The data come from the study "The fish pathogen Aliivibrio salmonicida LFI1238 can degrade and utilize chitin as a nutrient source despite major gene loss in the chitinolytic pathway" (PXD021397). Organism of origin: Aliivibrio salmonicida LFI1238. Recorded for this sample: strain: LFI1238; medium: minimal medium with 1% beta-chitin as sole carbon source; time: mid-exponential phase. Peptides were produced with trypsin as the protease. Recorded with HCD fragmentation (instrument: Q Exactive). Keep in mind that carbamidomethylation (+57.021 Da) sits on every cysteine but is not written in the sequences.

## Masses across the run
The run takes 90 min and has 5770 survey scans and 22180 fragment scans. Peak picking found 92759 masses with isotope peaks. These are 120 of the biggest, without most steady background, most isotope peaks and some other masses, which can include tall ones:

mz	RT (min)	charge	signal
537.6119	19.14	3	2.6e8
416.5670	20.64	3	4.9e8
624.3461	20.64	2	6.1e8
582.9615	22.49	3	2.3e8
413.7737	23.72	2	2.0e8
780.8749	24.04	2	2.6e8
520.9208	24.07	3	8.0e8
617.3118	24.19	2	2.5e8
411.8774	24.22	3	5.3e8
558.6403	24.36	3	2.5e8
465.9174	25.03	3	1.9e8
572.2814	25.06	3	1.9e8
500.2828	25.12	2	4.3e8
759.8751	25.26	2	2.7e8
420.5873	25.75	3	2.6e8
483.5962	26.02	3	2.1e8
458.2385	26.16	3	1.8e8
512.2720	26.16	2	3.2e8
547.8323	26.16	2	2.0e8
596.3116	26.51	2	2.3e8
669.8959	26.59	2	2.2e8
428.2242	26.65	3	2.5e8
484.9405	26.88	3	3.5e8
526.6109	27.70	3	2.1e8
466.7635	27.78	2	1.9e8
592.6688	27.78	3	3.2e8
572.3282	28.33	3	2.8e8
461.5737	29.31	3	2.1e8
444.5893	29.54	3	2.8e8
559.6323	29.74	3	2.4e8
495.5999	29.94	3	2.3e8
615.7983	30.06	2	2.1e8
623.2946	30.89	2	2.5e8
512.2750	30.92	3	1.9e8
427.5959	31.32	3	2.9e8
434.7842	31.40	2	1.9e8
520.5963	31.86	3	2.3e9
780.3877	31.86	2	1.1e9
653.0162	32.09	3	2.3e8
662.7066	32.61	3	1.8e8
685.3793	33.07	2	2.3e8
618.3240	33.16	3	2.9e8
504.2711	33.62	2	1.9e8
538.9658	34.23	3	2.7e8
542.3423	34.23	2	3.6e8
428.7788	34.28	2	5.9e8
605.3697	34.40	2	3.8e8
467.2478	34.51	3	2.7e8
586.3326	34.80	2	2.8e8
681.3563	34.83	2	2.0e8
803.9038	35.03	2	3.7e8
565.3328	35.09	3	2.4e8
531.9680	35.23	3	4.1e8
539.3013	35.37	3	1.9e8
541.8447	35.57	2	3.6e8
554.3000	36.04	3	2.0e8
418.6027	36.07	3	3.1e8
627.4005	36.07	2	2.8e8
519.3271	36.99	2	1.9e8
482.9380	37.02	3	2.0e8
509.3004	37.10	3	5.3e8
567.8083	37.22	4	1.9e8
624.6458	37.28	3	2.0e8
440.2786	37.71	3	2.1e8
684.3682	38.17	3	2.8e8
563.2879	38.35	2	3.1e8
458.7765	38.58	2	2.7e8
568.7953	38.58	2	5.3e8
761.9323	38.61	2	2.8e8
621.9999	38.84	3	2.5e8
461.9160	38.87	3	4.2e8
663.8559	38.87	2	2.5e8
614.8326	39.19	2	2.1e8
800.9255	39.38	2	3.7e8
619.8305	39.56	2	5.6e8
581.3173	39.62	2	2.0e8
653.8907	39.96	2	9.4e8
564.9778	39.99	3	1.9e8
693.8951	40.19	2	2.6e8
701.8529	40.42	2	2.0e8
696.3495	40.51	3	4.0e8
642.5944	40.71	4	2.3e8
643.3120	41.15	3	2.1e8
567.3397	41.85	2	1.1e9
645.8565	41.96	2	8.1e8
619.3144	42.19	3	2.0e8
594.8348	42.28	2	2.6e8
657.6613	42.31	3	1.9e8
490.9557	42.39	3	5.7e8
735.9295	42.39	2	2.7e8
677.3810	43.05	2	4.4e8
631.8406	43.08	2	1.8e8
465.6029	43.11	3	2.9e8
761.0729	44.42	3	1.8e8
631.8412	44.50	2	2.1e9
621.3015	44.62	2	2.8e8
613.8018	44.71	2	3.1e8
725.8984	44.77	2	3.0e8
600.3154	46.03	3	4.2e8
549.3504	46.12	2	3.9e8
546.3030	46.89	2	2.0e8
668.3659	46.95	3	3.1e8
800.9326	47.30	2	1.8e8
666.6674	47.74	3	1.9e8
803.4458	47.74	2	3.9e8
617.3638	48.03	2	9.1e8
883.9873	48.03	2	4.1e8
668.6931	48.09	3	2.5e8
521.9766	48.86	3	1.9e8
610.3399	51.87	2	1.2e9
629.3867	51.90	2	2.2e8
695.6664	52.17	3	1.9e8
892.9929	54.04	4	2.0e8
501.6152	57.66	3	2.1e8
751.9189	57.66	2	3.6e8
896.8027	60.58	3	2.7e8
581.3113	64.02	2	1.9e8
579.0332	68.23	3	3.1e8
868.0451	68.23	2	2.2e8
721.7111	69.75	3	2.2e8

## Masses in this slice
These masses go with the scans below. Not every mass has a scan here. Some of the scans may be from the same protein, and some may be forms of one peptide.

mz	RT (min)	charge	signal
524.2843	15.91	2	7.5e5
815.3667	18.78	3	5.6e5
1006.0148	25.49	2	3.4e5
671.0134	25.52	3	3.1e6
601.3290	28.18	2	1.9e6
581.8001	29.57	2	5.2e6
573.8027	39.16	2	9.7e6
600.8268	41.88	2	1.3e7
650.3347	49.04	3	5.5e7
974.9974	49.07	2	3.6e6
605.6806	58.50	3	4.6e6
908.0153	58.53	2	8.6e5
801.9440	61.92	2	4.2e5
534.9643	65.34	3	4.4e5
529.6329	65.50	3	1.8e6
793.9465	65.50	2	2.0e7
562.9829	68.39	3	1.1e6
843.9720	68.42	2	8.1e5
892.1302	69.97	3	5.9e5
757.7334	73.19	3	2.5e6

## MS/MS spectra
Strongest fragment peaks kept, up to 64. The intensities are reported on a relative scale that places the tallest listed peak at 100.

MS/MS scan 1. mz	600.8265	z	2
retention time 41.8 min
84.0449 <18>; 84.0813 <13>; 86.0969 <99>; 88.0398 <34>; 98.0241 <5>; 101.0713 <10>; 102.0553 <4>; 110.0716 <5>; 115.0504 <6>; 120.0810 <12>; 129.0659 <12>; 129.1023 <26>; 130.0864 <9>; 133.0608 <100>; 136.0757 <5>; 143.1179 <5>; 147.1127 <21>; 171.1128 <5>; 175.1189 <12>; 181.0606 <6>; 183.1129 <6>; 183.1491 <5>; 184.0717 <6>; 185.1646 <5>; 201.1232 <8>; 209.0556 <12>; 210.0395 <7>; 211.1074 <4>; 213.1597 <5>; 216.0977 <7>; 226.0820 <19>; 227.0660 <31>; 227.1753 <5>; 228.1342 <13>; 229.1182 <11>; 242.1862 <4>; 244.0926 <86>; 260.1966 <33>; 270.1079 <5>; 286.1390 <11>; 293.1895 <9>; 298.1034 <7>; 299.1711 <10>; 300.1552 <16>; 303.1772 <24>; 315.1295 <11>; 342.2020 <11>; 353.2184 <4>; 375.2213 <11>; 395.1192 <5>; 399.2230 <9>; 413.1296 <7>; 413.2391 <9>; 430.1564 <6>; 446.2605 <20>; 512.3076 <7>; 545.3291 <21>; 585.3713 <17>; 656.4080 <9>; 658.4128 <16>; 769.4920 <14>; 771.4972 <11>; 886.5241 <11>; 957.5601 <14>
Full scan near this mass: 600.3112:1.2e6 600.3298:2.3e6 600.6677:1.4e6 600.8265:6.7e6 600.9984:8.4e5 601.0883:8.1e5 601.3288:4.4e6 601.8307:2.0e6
Hits:
1. DQADLLVADLK | firm, 99%
From: Glutamate decarboxylase (gadB, B6EJL8)
Ion assignments: 84.04 (imm. Q-NH3); 84.08 (imm. K-NH3); 86.10 (imm. L/I); 88.04 (a1); 101.07 (imm. Q); 129.10 (y1-H2O); 130.09 (y1-NH3); 143.12 (int VA-CO); 147.11 (y1); 171.11 (int VA); 185.16 (int LV-CO); 201.12 (int DL-CO); 213.16 (int LV); 216.10 (a2); 226.08 (b2-H2O); 227.07 (b2-NH3); 227.18 (int LL); 229.12 (int DL); 242.19 (y2-H2O); 244.09 (b2); 260.20 (y2); 286.14 (int VAD); 298.10 (b3-NH3); 300.16 (int ADL); 315.13 (b3); 342.20 (int DLL); 375.22 (y3); 399.22 (int LVAD); 413.13 (b4-NH3); 413.24 (int ADLL); 430.16 (b4); 446.26 (y4); 545.33 (y5); 658.41 (y6); 771.50 (y7); 886.52 (y8); 957.56 (y9)

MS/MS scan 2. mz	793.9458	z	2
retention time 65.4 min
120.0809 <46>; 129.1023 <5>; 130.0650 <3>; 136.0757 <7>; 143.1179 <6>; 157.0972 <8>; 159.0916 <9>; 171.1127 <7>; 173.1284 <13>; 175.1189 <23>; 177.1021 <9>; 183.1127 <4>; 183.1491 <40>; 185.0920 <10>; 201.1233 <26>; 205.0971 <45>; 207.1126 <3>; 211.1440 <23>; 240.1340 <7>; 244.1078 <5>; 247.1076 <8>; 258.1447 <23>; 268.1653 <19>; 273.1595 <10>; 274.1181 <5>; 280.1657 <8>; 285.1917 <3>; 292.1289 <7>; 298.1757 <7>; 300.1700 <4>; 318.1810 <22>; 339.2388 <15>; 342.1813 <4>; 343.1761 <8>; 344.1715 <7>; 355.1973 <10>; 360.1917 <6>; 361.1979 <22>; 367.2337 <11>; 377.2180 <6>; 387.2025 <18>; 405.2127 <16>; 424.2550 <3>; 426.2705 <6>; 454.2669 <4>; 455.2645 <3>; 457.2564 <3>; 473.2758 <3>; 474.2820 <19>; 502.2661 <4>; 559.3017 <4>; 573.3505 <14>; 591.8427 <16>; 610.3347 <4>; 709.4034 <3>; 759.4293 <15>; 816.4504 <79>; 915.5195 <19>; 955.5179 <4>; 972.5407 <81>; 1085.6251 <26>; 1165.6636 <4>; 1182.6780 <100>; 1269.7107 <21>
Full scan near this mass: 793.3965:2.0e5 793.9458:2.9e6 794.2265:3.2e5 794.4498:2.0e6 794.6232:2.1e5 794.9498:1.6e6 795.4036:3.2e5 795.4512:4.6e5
Hits:
1. FGLSPLGVGWVIWR | firm, 99%
From: Glutamate decarboxylase (gadB, B6EJL8)
Ion assignments: 120.08 (imm. F); 129.10 (int GV-CO); 143.12 (int GL-CO); 157.10 (int GV); 159.09 (imm. W); 171.11 (int GL); 173.13 (int LS-CO); 175.12 (y1); 177.10 (a2); 183.11 (int LS-H2O); 183.15 (int PL-CO); 185.09 (int SP); 201.12 (int LS); 205.10 (b2); 211.14 (int PL); 240.13 (int GLS-H2O); 244.11 (int GW); 258.14 (int GLS); 268.17 (int PLG); 280.17 (int LSP-H2O); 298.18 (int LSP); 300.17 (b3-H2O); 318.18 (b3); 343.18 (int VGW); 344.17 (y2-NH3); 355.20 (int GLSP); 361.20 (y2); 367.23 (int PLGV); 377.22 (a4); 387.20 (b4-H2O); 405.21 (b4); 424.26 (int PLGVG); 457.26 (y3-NH3); 474.28 (y3); 502.27 (b5); 573.35 (y4); 591.84 (y10(2+)); 610.33 (int PLGVGW); 759.43 (y5); 816.45 (y6); 915.52 (y7); 955.52 (y8-NH3); 972.54 (y8); 1085.63 (y9); 1182.68 (y10); 1269.71 (y11)

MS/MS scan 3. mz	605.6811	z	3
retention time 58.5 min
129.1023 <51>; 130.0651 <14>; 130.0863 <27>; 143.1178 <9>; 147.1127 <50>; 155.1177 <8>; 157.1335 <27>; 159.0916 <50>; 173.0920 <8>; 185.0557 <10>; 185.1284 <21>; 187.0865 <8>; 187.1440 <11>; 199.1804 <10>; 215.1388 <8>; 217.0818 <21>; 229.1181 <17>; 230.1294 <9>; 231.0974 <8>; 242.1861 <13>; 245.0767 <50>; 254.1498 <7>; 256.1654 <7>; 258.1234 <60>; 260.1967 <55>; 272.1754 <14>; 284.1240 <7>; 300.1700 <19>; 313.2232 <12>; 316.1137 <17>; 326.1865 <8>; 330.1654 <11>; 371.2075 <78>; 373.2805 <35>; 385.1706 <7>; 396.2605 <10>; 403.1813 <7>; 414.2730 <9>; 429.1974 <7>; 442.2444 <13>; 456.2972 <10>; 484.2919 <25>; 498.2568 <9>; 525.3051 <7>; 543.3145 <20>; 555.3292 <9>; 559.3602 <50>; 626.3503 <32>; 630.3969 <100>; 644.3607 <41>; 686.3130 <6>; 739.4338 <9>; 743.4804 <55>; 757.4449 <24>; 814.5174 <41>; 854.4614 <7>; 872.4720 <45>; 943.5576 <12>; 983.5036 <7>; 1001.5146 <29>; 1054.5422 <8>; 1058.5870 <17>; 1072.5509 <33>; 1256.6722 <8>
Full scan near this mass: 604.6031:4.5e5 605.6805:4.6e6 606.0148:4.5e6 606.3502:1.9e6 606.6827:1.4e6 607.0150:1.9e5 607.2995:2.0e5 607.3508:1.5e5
Hits:
1. KLATETLDEAIAWLIK | firm, 99%
From: DNA gyrase subunit B (gyrB, B6EP49)
Ion assignments: 129.10 (y1-H2O); 130.09 (y1-NH3); 147.11 (y1); 157.13 (int LA-CO); 159.09 (imm. W); 173.09 (int AT); 185.13 (int LA); 187.14 (y3(2+)); 215.14 (int TL); 217.08 (int DE-CO); 229.12 (int LD); 230.13 (int AW-CO); 231.10 (int TE); 242.19 (b2); 245.08 (int DE); 256.17 (int AIA); 258.12 (int AW); 260.20 (y2); 272.18 (int WL-CO); 300.17 (int WL); 313.22 (b3); 316.11 (int DEA); 330.17 (int TLD); 371.21 (int IAW); 373.28 (y3); 396.26 (b4-H2O); 403.18 (int ATET); 414.27 (b4); 429.20 (int LDEA); 442.24 (int AIAW); 484.29 (int IAWL); 525.31 (b5-H2O); 543.31 (b5); 559.36 (y4); 626.35 (b6-H2O); 630.40 (y5); 644.36 (b6); 739.43 (b7-H2O); 743.48 (y6); 757.44 (b7); 814.52 (y7); 854.46 (b8-H2O); 872.47 (b8); 943.56 (y8); 983.50 (b9-H2O); 1001.51 (b9); 1054.54 (b10-H2O); 1058.59 (y9); 1072.55 (b10); 1256.67 (b12)

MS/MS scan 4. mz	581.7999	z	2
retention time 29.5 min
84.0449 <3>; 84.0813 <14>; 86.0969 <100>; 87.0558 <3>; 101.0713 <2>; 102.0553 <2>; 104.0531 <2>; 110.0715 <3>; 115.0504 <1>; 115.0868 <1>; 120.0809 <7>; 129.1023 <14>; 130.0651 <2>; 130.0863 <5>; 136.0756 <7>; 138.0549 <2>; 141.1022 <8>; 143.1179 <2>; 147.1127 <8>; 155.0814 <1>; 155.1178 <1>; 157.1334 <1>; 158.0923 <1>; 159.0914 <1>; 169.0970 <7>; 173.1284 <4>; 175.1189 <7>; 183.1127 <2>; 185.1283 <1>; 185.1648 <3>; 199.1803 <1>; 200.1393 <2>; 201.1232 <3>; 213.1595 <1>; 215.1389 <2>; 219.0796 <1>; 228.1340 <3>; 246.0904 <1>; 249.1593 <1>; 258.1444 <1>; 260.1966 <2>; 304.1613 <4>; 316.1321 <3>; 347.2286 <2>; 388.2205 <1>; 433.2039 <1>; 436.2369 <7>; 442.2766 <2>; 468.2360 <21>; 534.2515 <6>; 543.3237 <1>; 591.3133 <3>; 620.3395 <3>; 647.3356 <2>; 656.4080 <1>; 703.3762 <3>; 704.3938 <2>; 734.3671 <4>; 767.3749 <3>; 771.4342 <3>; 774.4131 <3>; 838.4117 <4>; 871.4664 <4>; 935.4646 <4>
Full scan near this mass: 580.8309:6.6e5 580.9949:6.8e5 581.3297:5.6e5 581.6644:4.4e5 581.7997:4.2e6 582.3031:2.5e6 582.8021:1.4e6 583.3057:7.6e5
Hits:
1. GGIPAM[+15.9949]SWSLK | firm, 99%
From: Glutamate decarboxylase (gadB, B6EJL8)
Ion assignments: 84.08 (imm. K-NH3); 86.10 (imm. L/I); 87.06 (a2); 104.05 (imm. M); 115.05 (b2); 129.10 (y1-H2O); 130.09 (y1-NH3); 141.10 (int PA-CO); 147.11 (y1); 159.09 (imm. W); 169.10 (int PA); 173.13 (int SL-CO); 183.11 (int SL-H2O); 200.14 (a3); 201.12 (int SL); 219.08 (int AM[+15.9949]); 228.13 (b3); 260.20 (y2); 316.13 (int PAM[+15.9949]); 347.23 (y3); 436.24 (y8-CH4SO(2+)); 468.24 (y8(2+)); 620.34 (y5); 703.38 (y6-CH4SO); 767.37 (y6); 774.41 (y7-CH4SO); 838.41 (y7); 871.47 (y8-CH4SO); 935.46 (y8)

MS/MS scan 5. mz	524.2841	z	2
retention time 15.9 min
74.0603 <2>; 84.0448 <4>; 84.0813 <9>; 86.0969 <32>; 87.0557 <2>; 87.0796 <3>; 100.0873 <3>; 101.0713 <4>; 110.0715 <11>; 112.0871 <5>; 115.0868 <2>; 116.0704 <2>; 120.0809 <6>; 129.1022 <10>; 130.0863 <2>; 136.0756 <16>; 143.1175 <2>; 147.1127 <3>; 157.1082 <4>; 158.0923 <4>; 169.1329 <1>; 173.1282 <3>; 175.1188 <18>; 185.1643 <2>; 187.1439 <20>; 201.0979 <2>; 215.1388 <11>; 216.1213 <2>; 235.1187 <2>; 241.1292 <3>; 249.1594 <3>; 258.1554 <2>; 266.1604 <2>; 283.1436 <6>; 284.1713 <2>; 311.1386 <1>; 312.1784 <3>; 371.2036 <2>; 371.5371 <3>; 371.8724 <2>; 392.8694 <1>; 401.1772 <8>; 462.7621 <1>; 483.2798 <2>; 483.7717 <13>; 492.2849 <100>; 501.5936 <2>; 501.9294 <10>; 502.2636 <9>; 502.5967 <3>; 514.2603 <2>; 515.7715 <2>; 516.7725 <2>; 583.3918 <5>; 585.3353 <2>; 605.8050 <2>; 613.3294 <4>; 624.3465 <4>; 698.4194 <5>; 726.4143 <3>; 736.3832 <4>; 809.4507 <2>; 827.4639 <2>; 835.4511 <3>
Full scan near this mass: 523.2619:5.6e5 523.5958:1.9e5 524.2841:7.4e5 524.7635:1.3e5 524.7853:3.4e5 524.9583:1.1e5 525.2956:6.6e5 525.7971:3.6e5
Hits:
1. REDLVIM[+15.9949]R | firm, 99%
From: Glutamate decarboxylase (gadB, B6EJL8)
Ion assignments: 84.04 (imm. E-H2O); 86.10 (imm. L/I); 112.09 (imm. R-NH3); 157.11 (y1-H2O); 158.09 (y1-NH3); 175.12 (y1); 258.16 (a2); 401.18 (b3); 492.28 (parent-CH4SO(2+)); 514.26 (b4); 515.77 (parent-NH3(2+)); 583.39 (y5-CH4SO); 585.34 (a5); 613.33 (b5); 698.42 (a6); 726.41 (b6); 809.45 (b7-CH4SO); 827.46 (y7-CH4SO)

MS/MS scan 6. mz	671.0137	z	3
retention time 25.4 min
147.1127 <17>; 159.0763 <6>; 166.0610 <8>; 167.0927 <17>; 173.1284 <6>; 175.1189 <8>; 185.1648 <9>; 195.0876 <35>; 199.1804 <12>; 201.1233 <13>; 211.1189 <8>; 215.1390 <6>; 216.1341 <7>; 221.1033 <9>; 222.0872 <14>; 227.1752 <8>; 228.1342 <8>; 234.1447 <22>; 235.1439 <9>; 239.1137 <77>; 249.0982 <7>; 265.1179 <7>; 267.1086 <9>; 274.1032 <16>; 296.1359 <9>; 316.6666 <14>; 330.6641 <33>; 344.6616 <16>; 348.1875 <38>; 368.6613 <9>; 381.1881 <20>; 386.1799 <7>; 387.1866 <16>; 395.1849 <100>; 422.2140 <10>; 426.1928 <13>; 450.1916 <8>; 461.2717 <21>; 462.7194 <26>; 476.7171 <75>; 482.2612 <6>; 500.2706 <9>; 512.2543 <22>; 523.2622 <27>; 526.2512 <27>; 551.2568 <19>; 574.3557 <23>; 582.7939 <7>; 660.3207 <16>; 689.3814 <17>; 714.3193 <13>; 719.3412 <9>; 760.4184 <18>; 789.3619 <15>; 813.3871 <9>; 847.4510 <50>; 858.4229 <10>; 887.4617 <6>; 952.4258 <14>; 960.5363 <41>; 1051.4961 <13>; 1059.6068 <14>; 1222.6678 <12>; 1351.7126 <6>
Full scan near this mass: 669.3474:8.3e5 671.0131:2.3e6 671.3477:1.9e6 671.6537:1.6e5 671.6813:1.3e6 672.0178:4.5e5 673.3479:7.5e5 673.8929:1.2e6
Hits:
1. THGVQHEYVLSADLLNSK | firm, 99%
From: DNA gyrase subunit B (gyrB, B6EP49)
Ion assignments: 147.11 (y1); 159.08 (int SA); 167.09 (int HG-CO); 173.13 (int LS-CO); 195.09 (int HG); 199.18 (int LL-CO); 201.12 (int LS); 211.12 (a2); 216.13 (y2-H2O); 221.10 (b2-H2O); 227.18 (int LL); 228.13 (int VQ); 234.14 (y2); 239.11 (b2); 249.10 (int HE-H2O); 267.11 (int HE); 274.10 (int SAD); 296.14 (b3); 330.66 (b6(2+)); 348.19 (y3); 386.18 (b7-H2O(2+)); 387.19 (int LSAD); 395.18 (b7(2+)); 422.21 (int HGVQ); 461.27 (y4); 476.72 (b8(2+)); 523.26 (b5); 526.25 (b9(2+)); 574.36 (y5); 582.79 (b10(2+)); 660.32 (b6); 689.38 (y6); 719.34 (b13(2+)); 760.42 (y7); 789.36 (b7); 847.45 (y8); 952.43 (b8); 960.54 (y9); 1051.50 (b9); 1059.61 (y10); 1222.67 (y11); 1351.71 (y12)

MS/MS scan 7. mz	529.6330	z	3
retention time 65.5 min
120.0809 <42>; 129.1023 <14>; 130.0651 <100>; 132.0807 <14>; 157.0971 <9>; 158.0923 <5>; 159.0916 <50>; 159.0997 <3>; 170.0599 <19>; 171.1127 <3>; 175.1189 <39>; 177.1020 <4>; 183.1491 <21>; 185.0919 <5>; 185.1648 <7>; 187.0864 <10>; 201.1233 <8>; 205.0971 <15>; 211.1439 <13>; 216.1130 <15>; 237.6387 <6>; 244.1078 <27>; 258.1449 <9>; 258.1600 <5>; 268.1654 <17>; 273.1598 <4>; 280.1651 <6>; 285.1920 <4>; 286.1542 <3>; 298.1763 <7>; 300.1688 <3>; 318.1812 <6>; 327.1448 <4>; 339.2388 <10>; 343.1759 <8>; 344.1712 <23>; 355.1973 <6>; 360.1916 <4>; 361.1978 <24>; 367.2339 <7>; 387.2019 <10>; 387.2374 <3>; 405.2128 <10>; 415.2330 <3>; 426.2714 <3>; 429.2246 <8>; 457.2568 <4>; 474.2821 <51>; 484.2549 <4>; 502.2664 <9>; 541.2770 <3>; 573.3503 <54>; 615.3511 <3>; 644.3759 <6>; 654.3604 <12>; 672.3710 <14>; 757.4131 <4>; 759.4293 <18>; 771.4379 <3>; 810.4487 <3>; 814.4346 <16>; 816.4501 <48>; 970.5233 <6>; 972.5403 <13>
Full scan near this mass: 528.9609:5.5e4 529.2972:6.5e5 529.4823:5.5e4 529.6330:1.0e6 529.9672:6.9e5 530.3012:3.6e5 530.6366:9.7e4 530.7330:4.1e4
The same neutral mass as scan 2, in a different charge state and at about the same time. Recurring here: that scan's b5, y1, y2, y3, y4, y5, y6 and y8.
Hits:
1. FGLSPLGVGWVIWR | firm, 99%
From: Glutamate decarboxylase (gadB, B6EJL8)
Ion assignments: 120.08 (imm. F); 129.10 (int GV-CO); 157.10 (int GV); 158.09 (y1-NH3); 159.09 (imm. W); 171.11 (int GL); 175.12 (y1); 177.10 (a2); 183.15 (int PL-CO); 185.09 (int SP); 187.09 (b2-H2O); 201.12 (int LS); 205.10 (b2); 211.14 (int PL); 216.11 (int GW-CO); 244.11 (int GW); 258.14 (int GLS); 258.16 (int WV-CO); 268.17 (int PLG); 280.17 (int LSP-H2O); 286.15 (int WV); 298.18 (int LSP); 300.17 (b3-H2O); 318.18 (b3); 343.18 (int VGW); 344.17 (y2-NH3); 355.20 (int GLSP); 361.20 (y2); 367.23 (int PLGV); 387.20 (b4-H2O); 405.21 (b4); 457.26 (y3-NH3); 474.28 (y3); 484.25 (b5-H2O); 502.27 (b5); 573.35 (y4); 615.35 (b6); 644.38 (a7); 654.36 (b7-H2O); 672.37 (b7); 759.43 (y5); 771.44 (b8); 810.45 (b9-H2O); 816.45 (y6); 972.54 (y8)

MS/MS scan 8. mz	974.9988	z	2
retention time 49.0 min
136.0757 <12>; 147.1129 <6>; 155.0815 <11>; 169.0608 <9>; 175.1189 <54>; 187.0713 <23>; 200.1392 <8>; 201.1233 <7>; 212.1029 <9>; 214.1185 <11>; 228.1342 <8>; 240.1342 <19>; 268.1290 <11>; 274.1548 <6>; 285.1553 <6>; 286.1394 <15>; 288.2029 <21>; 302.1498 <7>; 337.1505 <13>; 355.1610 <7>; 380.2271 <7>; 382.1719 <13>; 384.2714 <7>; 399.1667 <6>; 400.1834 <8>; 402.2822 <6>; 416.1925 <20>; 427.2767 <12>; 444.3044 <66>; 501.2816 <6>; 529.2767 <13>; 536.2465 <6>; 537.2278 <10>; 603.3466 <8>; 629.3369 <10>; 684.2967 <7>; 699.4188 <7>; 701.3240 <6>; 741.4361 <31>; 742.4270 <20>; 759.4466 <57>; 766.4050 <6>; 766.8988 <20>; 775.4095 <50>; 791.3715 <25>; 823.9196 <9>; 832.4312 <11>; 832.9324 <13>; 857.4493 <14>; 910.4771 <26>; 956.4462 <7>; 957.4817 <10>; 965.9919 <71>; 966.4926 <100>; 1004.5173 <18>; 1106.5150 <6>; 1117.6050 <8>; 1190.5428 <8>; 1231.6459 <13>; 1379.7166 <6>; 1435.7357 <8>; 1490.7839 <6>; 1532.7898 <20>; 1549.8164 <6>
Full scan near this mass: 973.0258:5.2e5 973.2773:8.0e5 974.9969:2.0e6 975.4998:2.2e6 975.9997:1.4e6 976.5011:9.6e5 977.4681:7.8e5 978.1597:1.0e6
Hits:
1. EGVNPGFNLFDLSDRIR | firm, 99%
From: Glutamate decarboxylase (gadB, B6EJL8)
Ion assignments: 155.08 (int PG); 169.06 (b2-H2O); 175.12 (y1); 187.07 (b2); 200.14 (int NL-CO); 201.12 (int LS); 212.10 (int NP); 214.12 (int VN); 228.13 (int NL); 268.13 (b3-H2O); 286.14 (b3); 288.20 (y2); 302.15 (int PGF); 382.17 (b4-H2O); 400.18 (b4); 416.19 (int NPGF); 427.28 (y3-NH3); 444.30 (y3); 529.28 (int PGFNL); 536.25 (b6-H2O); 537.23 (b6-NH3); 629.34 (y5-NH3); 684.30 (b7-NH3); 701.32 (b7); 741.44 (y6-H2O); 742.43 (y6-NH3); 759.45 (y6); 766.41 (y13-H2O(2+)); 766.90 (y13-NH3(2+)); 775.41 (y13(2+)); 823.92 (y14-NH3(2+)); 832.43 (y14(2+)); 832.93 (y14(2+) 13C); 857.45 (y7-NH3); 910.48 (y16(2+)); 965.99 (parent-H2O(2+)); 966.49 (parent-NH3(2+)); 1004.52 (y8-NH3); 1117.61 (y9-NH3); 1190.54 (b11); 1231.65 (y10-NH3); 1435.74 (y12-NH3); 1532.79 (y13-NH3); 1549.82 (y13)

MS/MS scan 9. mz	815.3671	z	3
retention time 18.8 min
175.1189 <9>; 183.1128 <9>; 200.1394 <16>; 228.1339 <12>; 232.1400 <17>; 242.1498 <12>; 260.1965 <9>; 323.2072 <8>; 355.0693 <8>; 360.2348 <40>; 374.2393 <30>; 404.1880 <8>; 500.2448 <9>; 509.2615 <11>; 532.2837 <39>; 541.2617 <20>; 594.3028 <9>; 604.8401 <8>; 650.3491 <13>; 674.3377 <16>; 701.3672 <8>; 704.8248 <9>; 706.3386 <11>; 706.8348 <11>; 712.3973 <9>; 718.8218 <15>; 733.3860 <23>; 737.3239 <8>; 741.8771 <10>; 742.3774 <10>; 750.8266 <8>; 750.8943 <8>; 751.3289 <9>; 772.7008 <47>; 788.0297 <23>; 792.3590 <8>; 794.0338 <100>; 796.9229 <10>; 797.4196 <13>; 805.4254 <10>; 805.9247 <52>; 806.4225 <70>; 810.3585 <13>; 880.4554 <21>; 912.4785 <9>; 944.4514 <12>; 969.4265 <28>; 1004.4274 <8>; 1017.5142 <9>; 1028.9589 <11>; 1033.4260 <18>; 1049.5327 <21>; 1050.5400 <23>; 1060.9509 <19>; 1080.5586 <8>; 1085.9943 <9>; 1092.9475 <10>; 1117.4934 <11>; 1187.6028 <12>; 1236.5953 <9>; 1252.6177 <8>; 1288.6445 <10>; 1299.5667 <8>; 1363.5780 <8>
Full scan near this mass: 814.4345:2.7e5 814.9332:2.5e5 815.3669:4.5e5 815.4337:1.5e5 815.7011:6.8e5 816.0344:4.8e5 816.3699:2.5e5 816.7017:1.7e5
Hits:
1. LQDM[+15.9949]REEDKSDHFM[+15.9949]FEGGIK | good, 90%
From: DNA gyrase subunit B (gyrB, B6EP49)
Ion assignments: 242.15 (b2); 260.20 (y2); 374.24 (y4); 509.26 (y9-CH4SO(2+)); 541.26 (y9(2+)); 650.35 (y6); 674.34 (y12-CH4SO(2+)); 706.34 (y12(2+)); 706.83 (y12(2+) 13C); 733.39 (y7-CH4SO); 750.83 (b12(2+)); 751.33 (b12(2+) 13C); 794.03 (parent-CH4SO(3+)); 880.46 (y8-CH4SO); 944.45 (y8); 969.43 (b8-CH4SO); 1017.51 (y9-CH4SO); 1033.43 (b8); 1092.95 (b18(2+)); 1363.58 (b11)

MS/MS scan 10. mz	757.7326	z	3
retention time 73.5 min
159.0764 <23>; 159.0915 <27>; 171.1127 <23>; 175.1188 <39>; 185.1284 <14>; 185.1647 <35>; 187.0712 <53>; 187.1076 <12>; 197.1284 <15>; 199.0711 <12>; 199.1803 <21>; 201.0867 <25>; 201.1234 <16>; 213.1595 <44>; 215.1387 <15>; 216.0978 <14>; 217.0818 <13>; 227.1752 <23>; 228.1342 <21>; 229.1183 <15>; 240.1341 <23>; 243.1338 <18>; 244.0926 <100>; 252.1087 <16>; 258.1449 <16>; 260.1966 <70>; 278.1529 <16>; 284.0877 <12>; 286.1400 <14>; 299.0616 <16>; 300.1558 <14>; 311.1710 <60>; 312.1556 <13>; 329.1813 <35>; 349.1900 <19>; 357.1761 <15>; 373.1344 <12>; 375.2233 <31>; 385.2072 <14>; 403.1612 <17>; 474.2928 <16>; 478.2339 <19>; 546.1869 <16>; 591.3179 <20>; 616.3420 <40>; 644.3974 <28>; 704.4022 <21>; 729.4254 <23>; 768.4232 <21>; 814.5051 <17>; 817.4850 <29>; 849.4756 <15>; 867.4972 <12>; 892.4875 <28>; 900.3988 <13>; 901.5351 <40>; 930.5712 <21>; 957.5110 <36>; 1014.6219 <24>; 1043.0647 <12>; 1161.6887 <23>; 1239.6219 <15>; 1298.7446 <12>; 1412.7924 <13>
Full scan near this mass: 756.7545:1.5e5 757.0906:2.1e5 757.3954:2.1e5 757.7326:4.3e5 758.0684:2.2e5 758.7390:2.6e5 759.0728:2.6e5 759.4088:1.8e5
Hits: none found

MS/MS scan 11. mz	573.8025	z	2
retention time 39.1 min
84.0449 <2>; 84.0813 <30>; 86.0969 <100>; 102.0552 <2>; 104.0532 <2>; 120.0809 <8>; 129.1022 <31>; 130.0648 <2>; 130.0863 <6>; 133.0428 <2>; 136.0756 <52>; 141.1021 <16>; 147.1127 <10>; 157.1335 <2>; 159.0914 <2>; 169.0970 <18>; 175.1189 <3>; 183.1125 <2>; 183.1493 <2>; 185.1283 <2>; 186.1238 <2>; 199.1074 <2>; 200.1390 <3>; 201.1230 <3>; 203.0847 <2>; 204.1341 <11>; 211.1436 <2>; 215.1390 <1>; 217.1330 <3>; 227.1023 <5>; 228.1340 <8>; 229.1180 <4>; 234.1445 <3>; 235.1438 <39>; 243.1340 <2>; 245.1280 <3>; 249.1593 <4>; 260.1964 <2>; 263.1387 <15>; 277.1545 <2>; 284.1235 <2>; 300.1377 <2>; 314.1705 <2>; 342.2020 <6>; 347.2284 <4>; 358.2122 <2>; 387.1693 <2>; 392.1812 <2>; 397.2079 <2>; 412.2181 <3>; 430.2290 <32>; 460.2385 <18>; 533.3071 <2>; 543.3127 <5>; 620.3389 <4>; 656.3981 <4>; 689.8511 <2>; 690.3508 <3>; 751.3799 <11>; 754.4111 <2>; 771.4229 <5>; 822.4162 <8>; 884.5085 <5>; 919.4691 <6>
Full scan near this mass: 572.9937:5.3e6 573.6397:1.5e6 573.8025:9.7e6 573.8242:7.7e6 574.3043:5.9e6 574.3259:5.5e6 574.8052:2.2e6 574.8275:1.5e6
Compared with scan 4, this peptide measures about 15.99 Da lighter. Shared peaks include that scan's b3, y1, y2, y3 and y5. Shifted by that mass, divided by the ion's charge: scan 4's y6 to 751.38, y7 to 822.42, y8 to 919.47, y8(2+) to 460.24.
Hits:
1. GGIPAMSWSLK | firm, 99%
From: Glutamate decarboxylase (gadB, B6EJL8)
Ion assignments: 84.08 (imm. K-NH3); 86.10 (imm. L/I); 104.05 (imm. M); 129.10 (y1-H2O); 130.09 (y1-NH3); 147.11 (y1); 159.09 (imm. W); 200.14 (a3); 228.13 (b3); 260.20 (y2); 300.14 (int PAM); 347.23 (y3); 387.17 (int PAMS); 460.24 (y8(2+)); 533.31 (y4); 620.34 (y5); 751.38 (y6); 822.42 (y7); 919.47 (y8)

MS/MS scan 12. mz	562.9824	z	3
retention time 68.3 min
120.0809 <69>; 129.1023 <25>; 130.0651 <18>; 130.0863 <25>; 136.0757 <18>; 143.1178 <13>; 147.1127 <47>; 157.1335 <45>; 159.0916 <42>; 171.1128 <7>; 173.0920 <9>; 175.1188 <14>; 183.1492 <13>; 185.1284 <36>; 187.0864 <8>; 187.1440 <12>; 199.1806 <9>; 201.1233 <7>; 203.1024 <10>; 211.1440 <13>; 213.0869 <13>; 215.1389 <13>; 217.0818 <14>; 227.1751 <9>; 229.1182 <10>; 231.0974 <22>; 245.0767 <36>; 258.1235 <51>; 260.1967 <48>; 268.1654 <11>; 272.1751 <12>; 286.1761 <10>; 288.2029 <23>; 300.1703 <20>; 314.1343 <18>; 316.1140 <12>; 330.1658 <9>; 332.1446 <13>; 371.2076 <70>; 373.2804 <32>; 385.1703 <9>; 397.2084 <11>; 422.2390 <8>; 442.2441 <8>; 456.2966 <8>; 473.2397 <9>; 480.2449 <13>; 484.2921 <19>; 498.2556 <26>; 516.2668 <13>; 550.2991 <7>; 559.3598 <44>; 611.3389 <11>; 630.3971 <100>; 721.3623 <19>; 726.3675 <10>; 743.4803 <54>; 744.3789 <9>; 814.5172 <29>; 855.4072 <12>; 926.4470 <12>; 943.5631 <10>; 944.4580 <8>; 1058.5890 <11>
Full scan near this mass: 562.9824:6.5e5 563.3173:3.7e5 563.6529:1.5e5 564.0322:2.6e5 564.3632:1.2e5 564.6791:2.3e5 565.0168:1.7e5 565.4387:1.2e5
Against scan 3, this peptide measures about 128.10 Da lighter. Shared peaks include that scan's y3, y3(2+), y4, y5, y6, y7, y8 and y9. Moved by the same mass: scan 3's b3 to 185.13 (b2 here), b4 to 286.18 (b3 here), b6 to 516.27 (b5 here), b8 to 744.38 (b7 here), b10 to 944.46 (b9 here).
Hits:
1. LATETLDEAIAWLIK | firm, 99%
From: DNA gyrase subunit B (gyrB, B6EP49)
Ion assignments: 129.10 (y1-H2O); 130.09 (y1-NH3); 147.11 (y1); 157.13 (a2); 159.09 (imm. W); 173.09 (int AT); 185.13 (b2); 187.14 (y3(2+)); 199.18 (int LI-CO); 201.12 (int LD-CO); 203.10 (int TE-CO); 213.09 (int TE-H2O); 215.14 (int TL); 217.08 (int DE-CO); 227.18 (int LI); 229.12 (int LD); 231.10 (int TE); 245.08 (int DE); 258.12 (int AW); 260.20 (y2); 268.17 (b3-H2O); 272.18 (int WL-CO); 286.18 (b3); 300.17 (int WL); 314.13 (int TET-H2O); 316.11 (int DEA); 330.17 (int TLD); 332.14 (int TET); 371.21 (int IAW); 373.28 (y3); 397.21 (b4-H2O); 442.24 (int AIAW); 484.29 (int IAWL); 498.26 (b5-H2O); 516.27 (b5); 559.36 (y4); 611.34 (b6-H2O); 630.40 (y5); 726.37 (b7-H2O); 743.48 (y6); 744.38 (b7); 814.52 (y7); 855.41 (b8-H2O); 926.45 (b9-H2O); 943.56 (y8); 944.46 (b9); 1058.59 (y9)

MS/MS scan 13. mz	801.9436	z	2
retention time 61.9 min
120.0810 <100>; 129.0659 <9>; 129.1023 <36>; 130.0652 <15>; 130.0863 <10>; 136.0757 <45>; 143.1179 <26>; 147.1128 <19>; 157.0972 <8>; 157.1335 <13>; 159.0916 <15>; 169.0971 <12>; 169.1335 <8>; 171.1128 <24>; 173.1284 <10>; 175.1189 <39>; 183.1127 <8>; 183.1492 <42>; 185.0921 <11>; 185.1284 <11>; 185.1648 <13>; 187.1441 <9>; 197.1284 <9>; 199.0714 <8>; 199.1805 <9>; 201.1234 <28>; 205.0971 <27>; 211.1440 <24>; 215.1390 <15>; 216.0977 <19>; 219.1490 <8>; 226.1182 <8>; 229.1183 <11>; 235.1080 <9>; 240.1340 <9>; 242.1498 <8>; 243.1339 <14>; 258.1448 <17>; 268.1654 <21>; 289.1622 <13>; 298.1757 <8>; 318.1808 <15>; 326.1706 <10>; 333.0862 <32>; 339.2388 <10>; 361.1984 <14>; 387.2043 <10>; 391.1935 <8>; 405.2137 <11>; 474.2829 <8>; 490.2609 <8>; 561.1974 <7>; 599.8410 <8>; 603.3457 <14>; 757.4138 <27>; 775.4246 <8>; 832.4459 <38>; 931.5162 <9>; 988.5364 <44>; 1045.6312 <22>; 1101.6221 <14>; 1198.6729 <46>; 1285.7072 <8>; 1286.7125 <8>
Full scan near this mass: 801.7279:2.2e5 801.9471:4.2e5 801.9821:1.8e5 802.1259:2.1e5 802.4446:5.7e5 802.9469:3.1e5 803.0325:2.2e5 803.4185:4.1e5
Relative to scan 7, this peptide measures about 16.00 Da heavier. Shared peaks include that scan's b2, b3, b4, y1, y2 and y3. Shifted by that mass: scan 7's y5 to 775.42, y6 to 832.45, y8 to 988.54.
Hits:
1. FGLSPLGVGW[+15.9949]VIWR | fair, 75%
2. other | speculative, 25%
From: Glutamate decarboxylase (gadB, B6EJL8), if the peptide is right
Ion assignments: 120.08 (imm. F); 159.09 (imm. W); 175.12 (y1); 205.10 (b2); 240.13 (int GLS-H2O); 258.14 (int GLS); 268.17 (int PLG); 298.18 (int LSP); 318.18 (b3); 361.20 (y2); 387.20 (b4-H2O); 405.21 (b4); 474.28 (y3); 599.84 (y10(2+)); 775.42 (y5); 832.45 (y6); 931.52 (y7); 988.54 (y8); 1101.62 (y9); 1198.67 (y10); 1285.71 (y11); 1286.71 (y11 13C)

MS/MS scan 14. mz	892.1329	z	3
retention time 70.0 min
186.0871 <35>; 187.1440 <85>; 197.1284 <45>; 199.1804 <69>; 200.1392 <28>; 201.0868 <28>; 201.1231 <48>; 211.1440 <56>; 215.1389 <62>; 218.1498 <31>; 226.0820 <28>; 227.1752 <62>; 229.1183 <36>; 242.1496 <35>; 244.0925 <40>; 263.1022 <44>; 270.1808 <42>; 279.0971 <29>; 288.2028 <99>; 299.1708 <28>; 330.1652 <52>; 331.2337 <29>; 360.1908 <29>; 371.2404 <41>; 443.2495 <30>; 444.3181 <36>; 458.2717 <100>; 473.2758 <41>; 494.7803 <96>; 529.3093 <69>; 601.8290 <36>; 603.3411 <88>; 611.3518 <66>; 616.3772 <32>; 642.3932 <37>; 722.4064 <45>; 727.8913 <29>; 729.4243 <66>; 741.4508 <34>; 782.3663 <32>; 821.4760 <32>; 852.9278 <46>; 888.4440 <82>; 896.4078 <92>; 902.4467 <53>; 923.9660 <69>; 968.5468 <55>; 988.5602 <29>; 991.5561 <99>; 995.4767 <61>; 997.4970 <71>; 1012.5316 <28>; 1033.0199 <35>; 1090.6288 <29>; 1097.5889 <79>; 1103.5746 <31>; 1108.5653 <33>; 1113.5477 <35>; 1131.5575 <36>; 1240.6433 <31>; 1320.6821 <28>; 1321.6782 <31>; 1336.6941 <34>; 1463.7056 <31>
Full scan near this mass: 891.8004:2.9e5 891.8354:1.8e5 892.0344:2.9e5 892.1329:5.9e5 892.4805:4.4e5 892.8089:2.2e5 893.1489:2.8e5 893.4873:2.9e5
Hits:
1. IRFWPSDQTFANIEFVYDILAK with an M+1 precursor | firm, 99%
From: DNA gyrase subunit B (gyrB, B6EP49)
Ion assignments: 200.14 (y2-H2O); 201.12 (y2-NH3); 218.15 (y2); 331.23 (y3); 444.32 (y4); 603.34 (b4); 722.41 (y6); 821.48 (y7); 902.45 (b7); 968.55 (y8); 1097.59 (y9); 1113.55 (b9-H2O); 1131.56 (b9); 1463.71 (b12)

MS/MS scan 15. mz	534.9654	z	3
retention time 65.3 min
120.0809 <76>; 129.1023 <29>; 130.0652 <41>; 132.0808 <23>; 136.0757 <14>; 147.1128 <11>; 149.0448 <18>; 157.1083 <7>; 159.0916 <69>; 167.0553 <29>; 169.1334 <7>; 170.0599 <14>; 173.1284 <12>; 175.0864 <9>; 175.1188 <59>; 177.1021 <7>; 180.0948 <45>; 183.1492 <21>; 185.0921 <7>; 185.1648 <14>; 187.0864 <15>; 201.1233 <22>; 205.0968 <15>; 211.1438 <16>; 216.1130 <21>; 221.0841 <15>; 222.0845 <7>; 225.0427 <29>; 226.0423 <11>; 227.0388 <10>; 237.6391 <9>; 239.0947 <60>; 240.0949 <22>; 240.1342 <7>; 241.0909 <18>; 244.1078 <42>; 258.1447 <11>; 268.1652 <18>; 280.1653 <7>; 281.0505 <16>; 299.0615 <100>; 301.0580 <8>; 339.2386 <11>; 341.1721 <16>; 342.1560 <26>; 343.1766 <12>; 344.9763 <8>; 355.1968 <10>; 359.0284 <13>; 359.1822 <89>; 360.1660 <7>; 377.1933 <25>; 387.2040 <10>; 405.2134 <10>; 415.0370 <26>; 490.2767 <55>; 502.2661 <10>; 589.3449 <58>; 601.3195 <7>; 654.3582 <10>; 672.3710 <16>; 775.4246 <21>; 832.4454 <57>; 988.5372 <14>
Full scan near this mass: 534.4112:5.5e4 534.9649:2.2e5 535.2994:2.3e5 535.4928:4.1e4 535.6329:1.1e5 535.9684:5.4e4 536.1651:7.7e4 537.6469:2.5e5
Against scan 7, this peptide measures about 16.00 Da heavier. Shared peaks include scan 7's b2, b4, b5, b7 and y1. Shifted by that mass: scan 7's y2 to 377.19, y3 to 490.28, y4 to 589.34, y5 to 775.42, y6 to 832.45.
Hits:
1. FGLSPLGVGWVIW[+15.9949]R | good, 90%
From: Glutamate decarboxylase (gadB, B6EJL8)
Ion assignments: 120.08 (imm. F); 157.11 (y1-H2O); 159.09 (imm. W); 175.12 (y1); 177.10 (a2); 187.09 (b2-H2O); 205.10 (b2); 240.13 (int GLS-H2O); 258.14 (int GLS); 268.17 (int PLG); 343.18 (int VGW); 355.20 (int GLSP); 359.18 (y2-H2O); 360.17 (y2-NH3); 377.19 (y2); 387.20 (b4-H2O); 405.21 (b4); 490.28 (y3); 502.27 (b5); 589.34 (y4); 654.36 (b7-H2O); 672.37 (b7); 775.42 (y5); 832.45 (y6); 988.54 (y8)

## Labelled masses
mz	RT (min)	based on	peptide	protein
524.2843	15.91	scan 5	REDLVIM[+15.9949]R	gadB
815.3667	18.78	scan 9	LQDM[+15.9949]REEDKSDHFM[+15.9949]FEGGIK	gyrB
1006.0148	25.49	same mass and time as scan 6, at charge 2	THGVQHEYVLSADLLNSK	gyrB
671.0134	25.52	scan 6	THGVQHEYVLSADLLNSK	gyrB
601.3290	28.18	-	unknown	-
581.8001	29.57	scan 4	GGIPAM[+15.9949]SWSLK	gadB
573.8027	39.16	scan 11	GGIPAMSWSLK	gadB
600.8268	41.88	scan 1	DQADLLVADLK	gadB
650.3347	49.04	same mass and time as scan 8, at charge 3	EGVNPGFNLFDLSDRIR	gadB
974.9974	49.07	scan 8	EGVNPGFNLFDLSDRIR	gadB
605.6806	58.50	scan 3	KLATETLDEAIAWLIK	gyrB
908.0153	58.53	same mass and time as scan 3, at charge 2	KLATETLDEAIAWLIK	gyrB
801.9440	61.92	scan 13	FGLSPLGVGW[+15.9949]VIWR (uncertain)	gadB, if the peptide is right
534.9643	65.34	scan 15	FGLSPLGVGWVIW[+15.9949]R	gadB
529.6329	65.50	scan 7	FGLSPLGVGWVIWR	gadB
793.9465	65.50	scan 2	FGLSPLGVGWVIWR	gadB
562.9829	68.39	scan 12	LATETLDEAIAWLIK	gyrB
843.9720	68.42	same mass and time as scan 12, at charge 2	LATETLDEAIAWLIK	gyrB
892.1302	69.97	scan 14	IRFWPSDQTFANIEFVYDILAK with an M+1 precursor	gyrB
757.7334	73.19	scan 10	unknown	-

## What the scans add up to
- Scans 1, 2, 4, 5, 7, 8, 11 and 15: 5 peptides of Glutamate decarboxylase (gadB, B6EJL8). These scans cover residues 275-288, 369-396, 411-418 and 428-438 of its 464 residues. Scan 13 may belong here too.
- Scans 3, 6, 9, 12 and 14: 5 peptides of DNA gyrase subunit B (gyrB, B6EP49). These scans cover residues 167-188, 204-223, 669-686 and 714-729 of its 805 residues.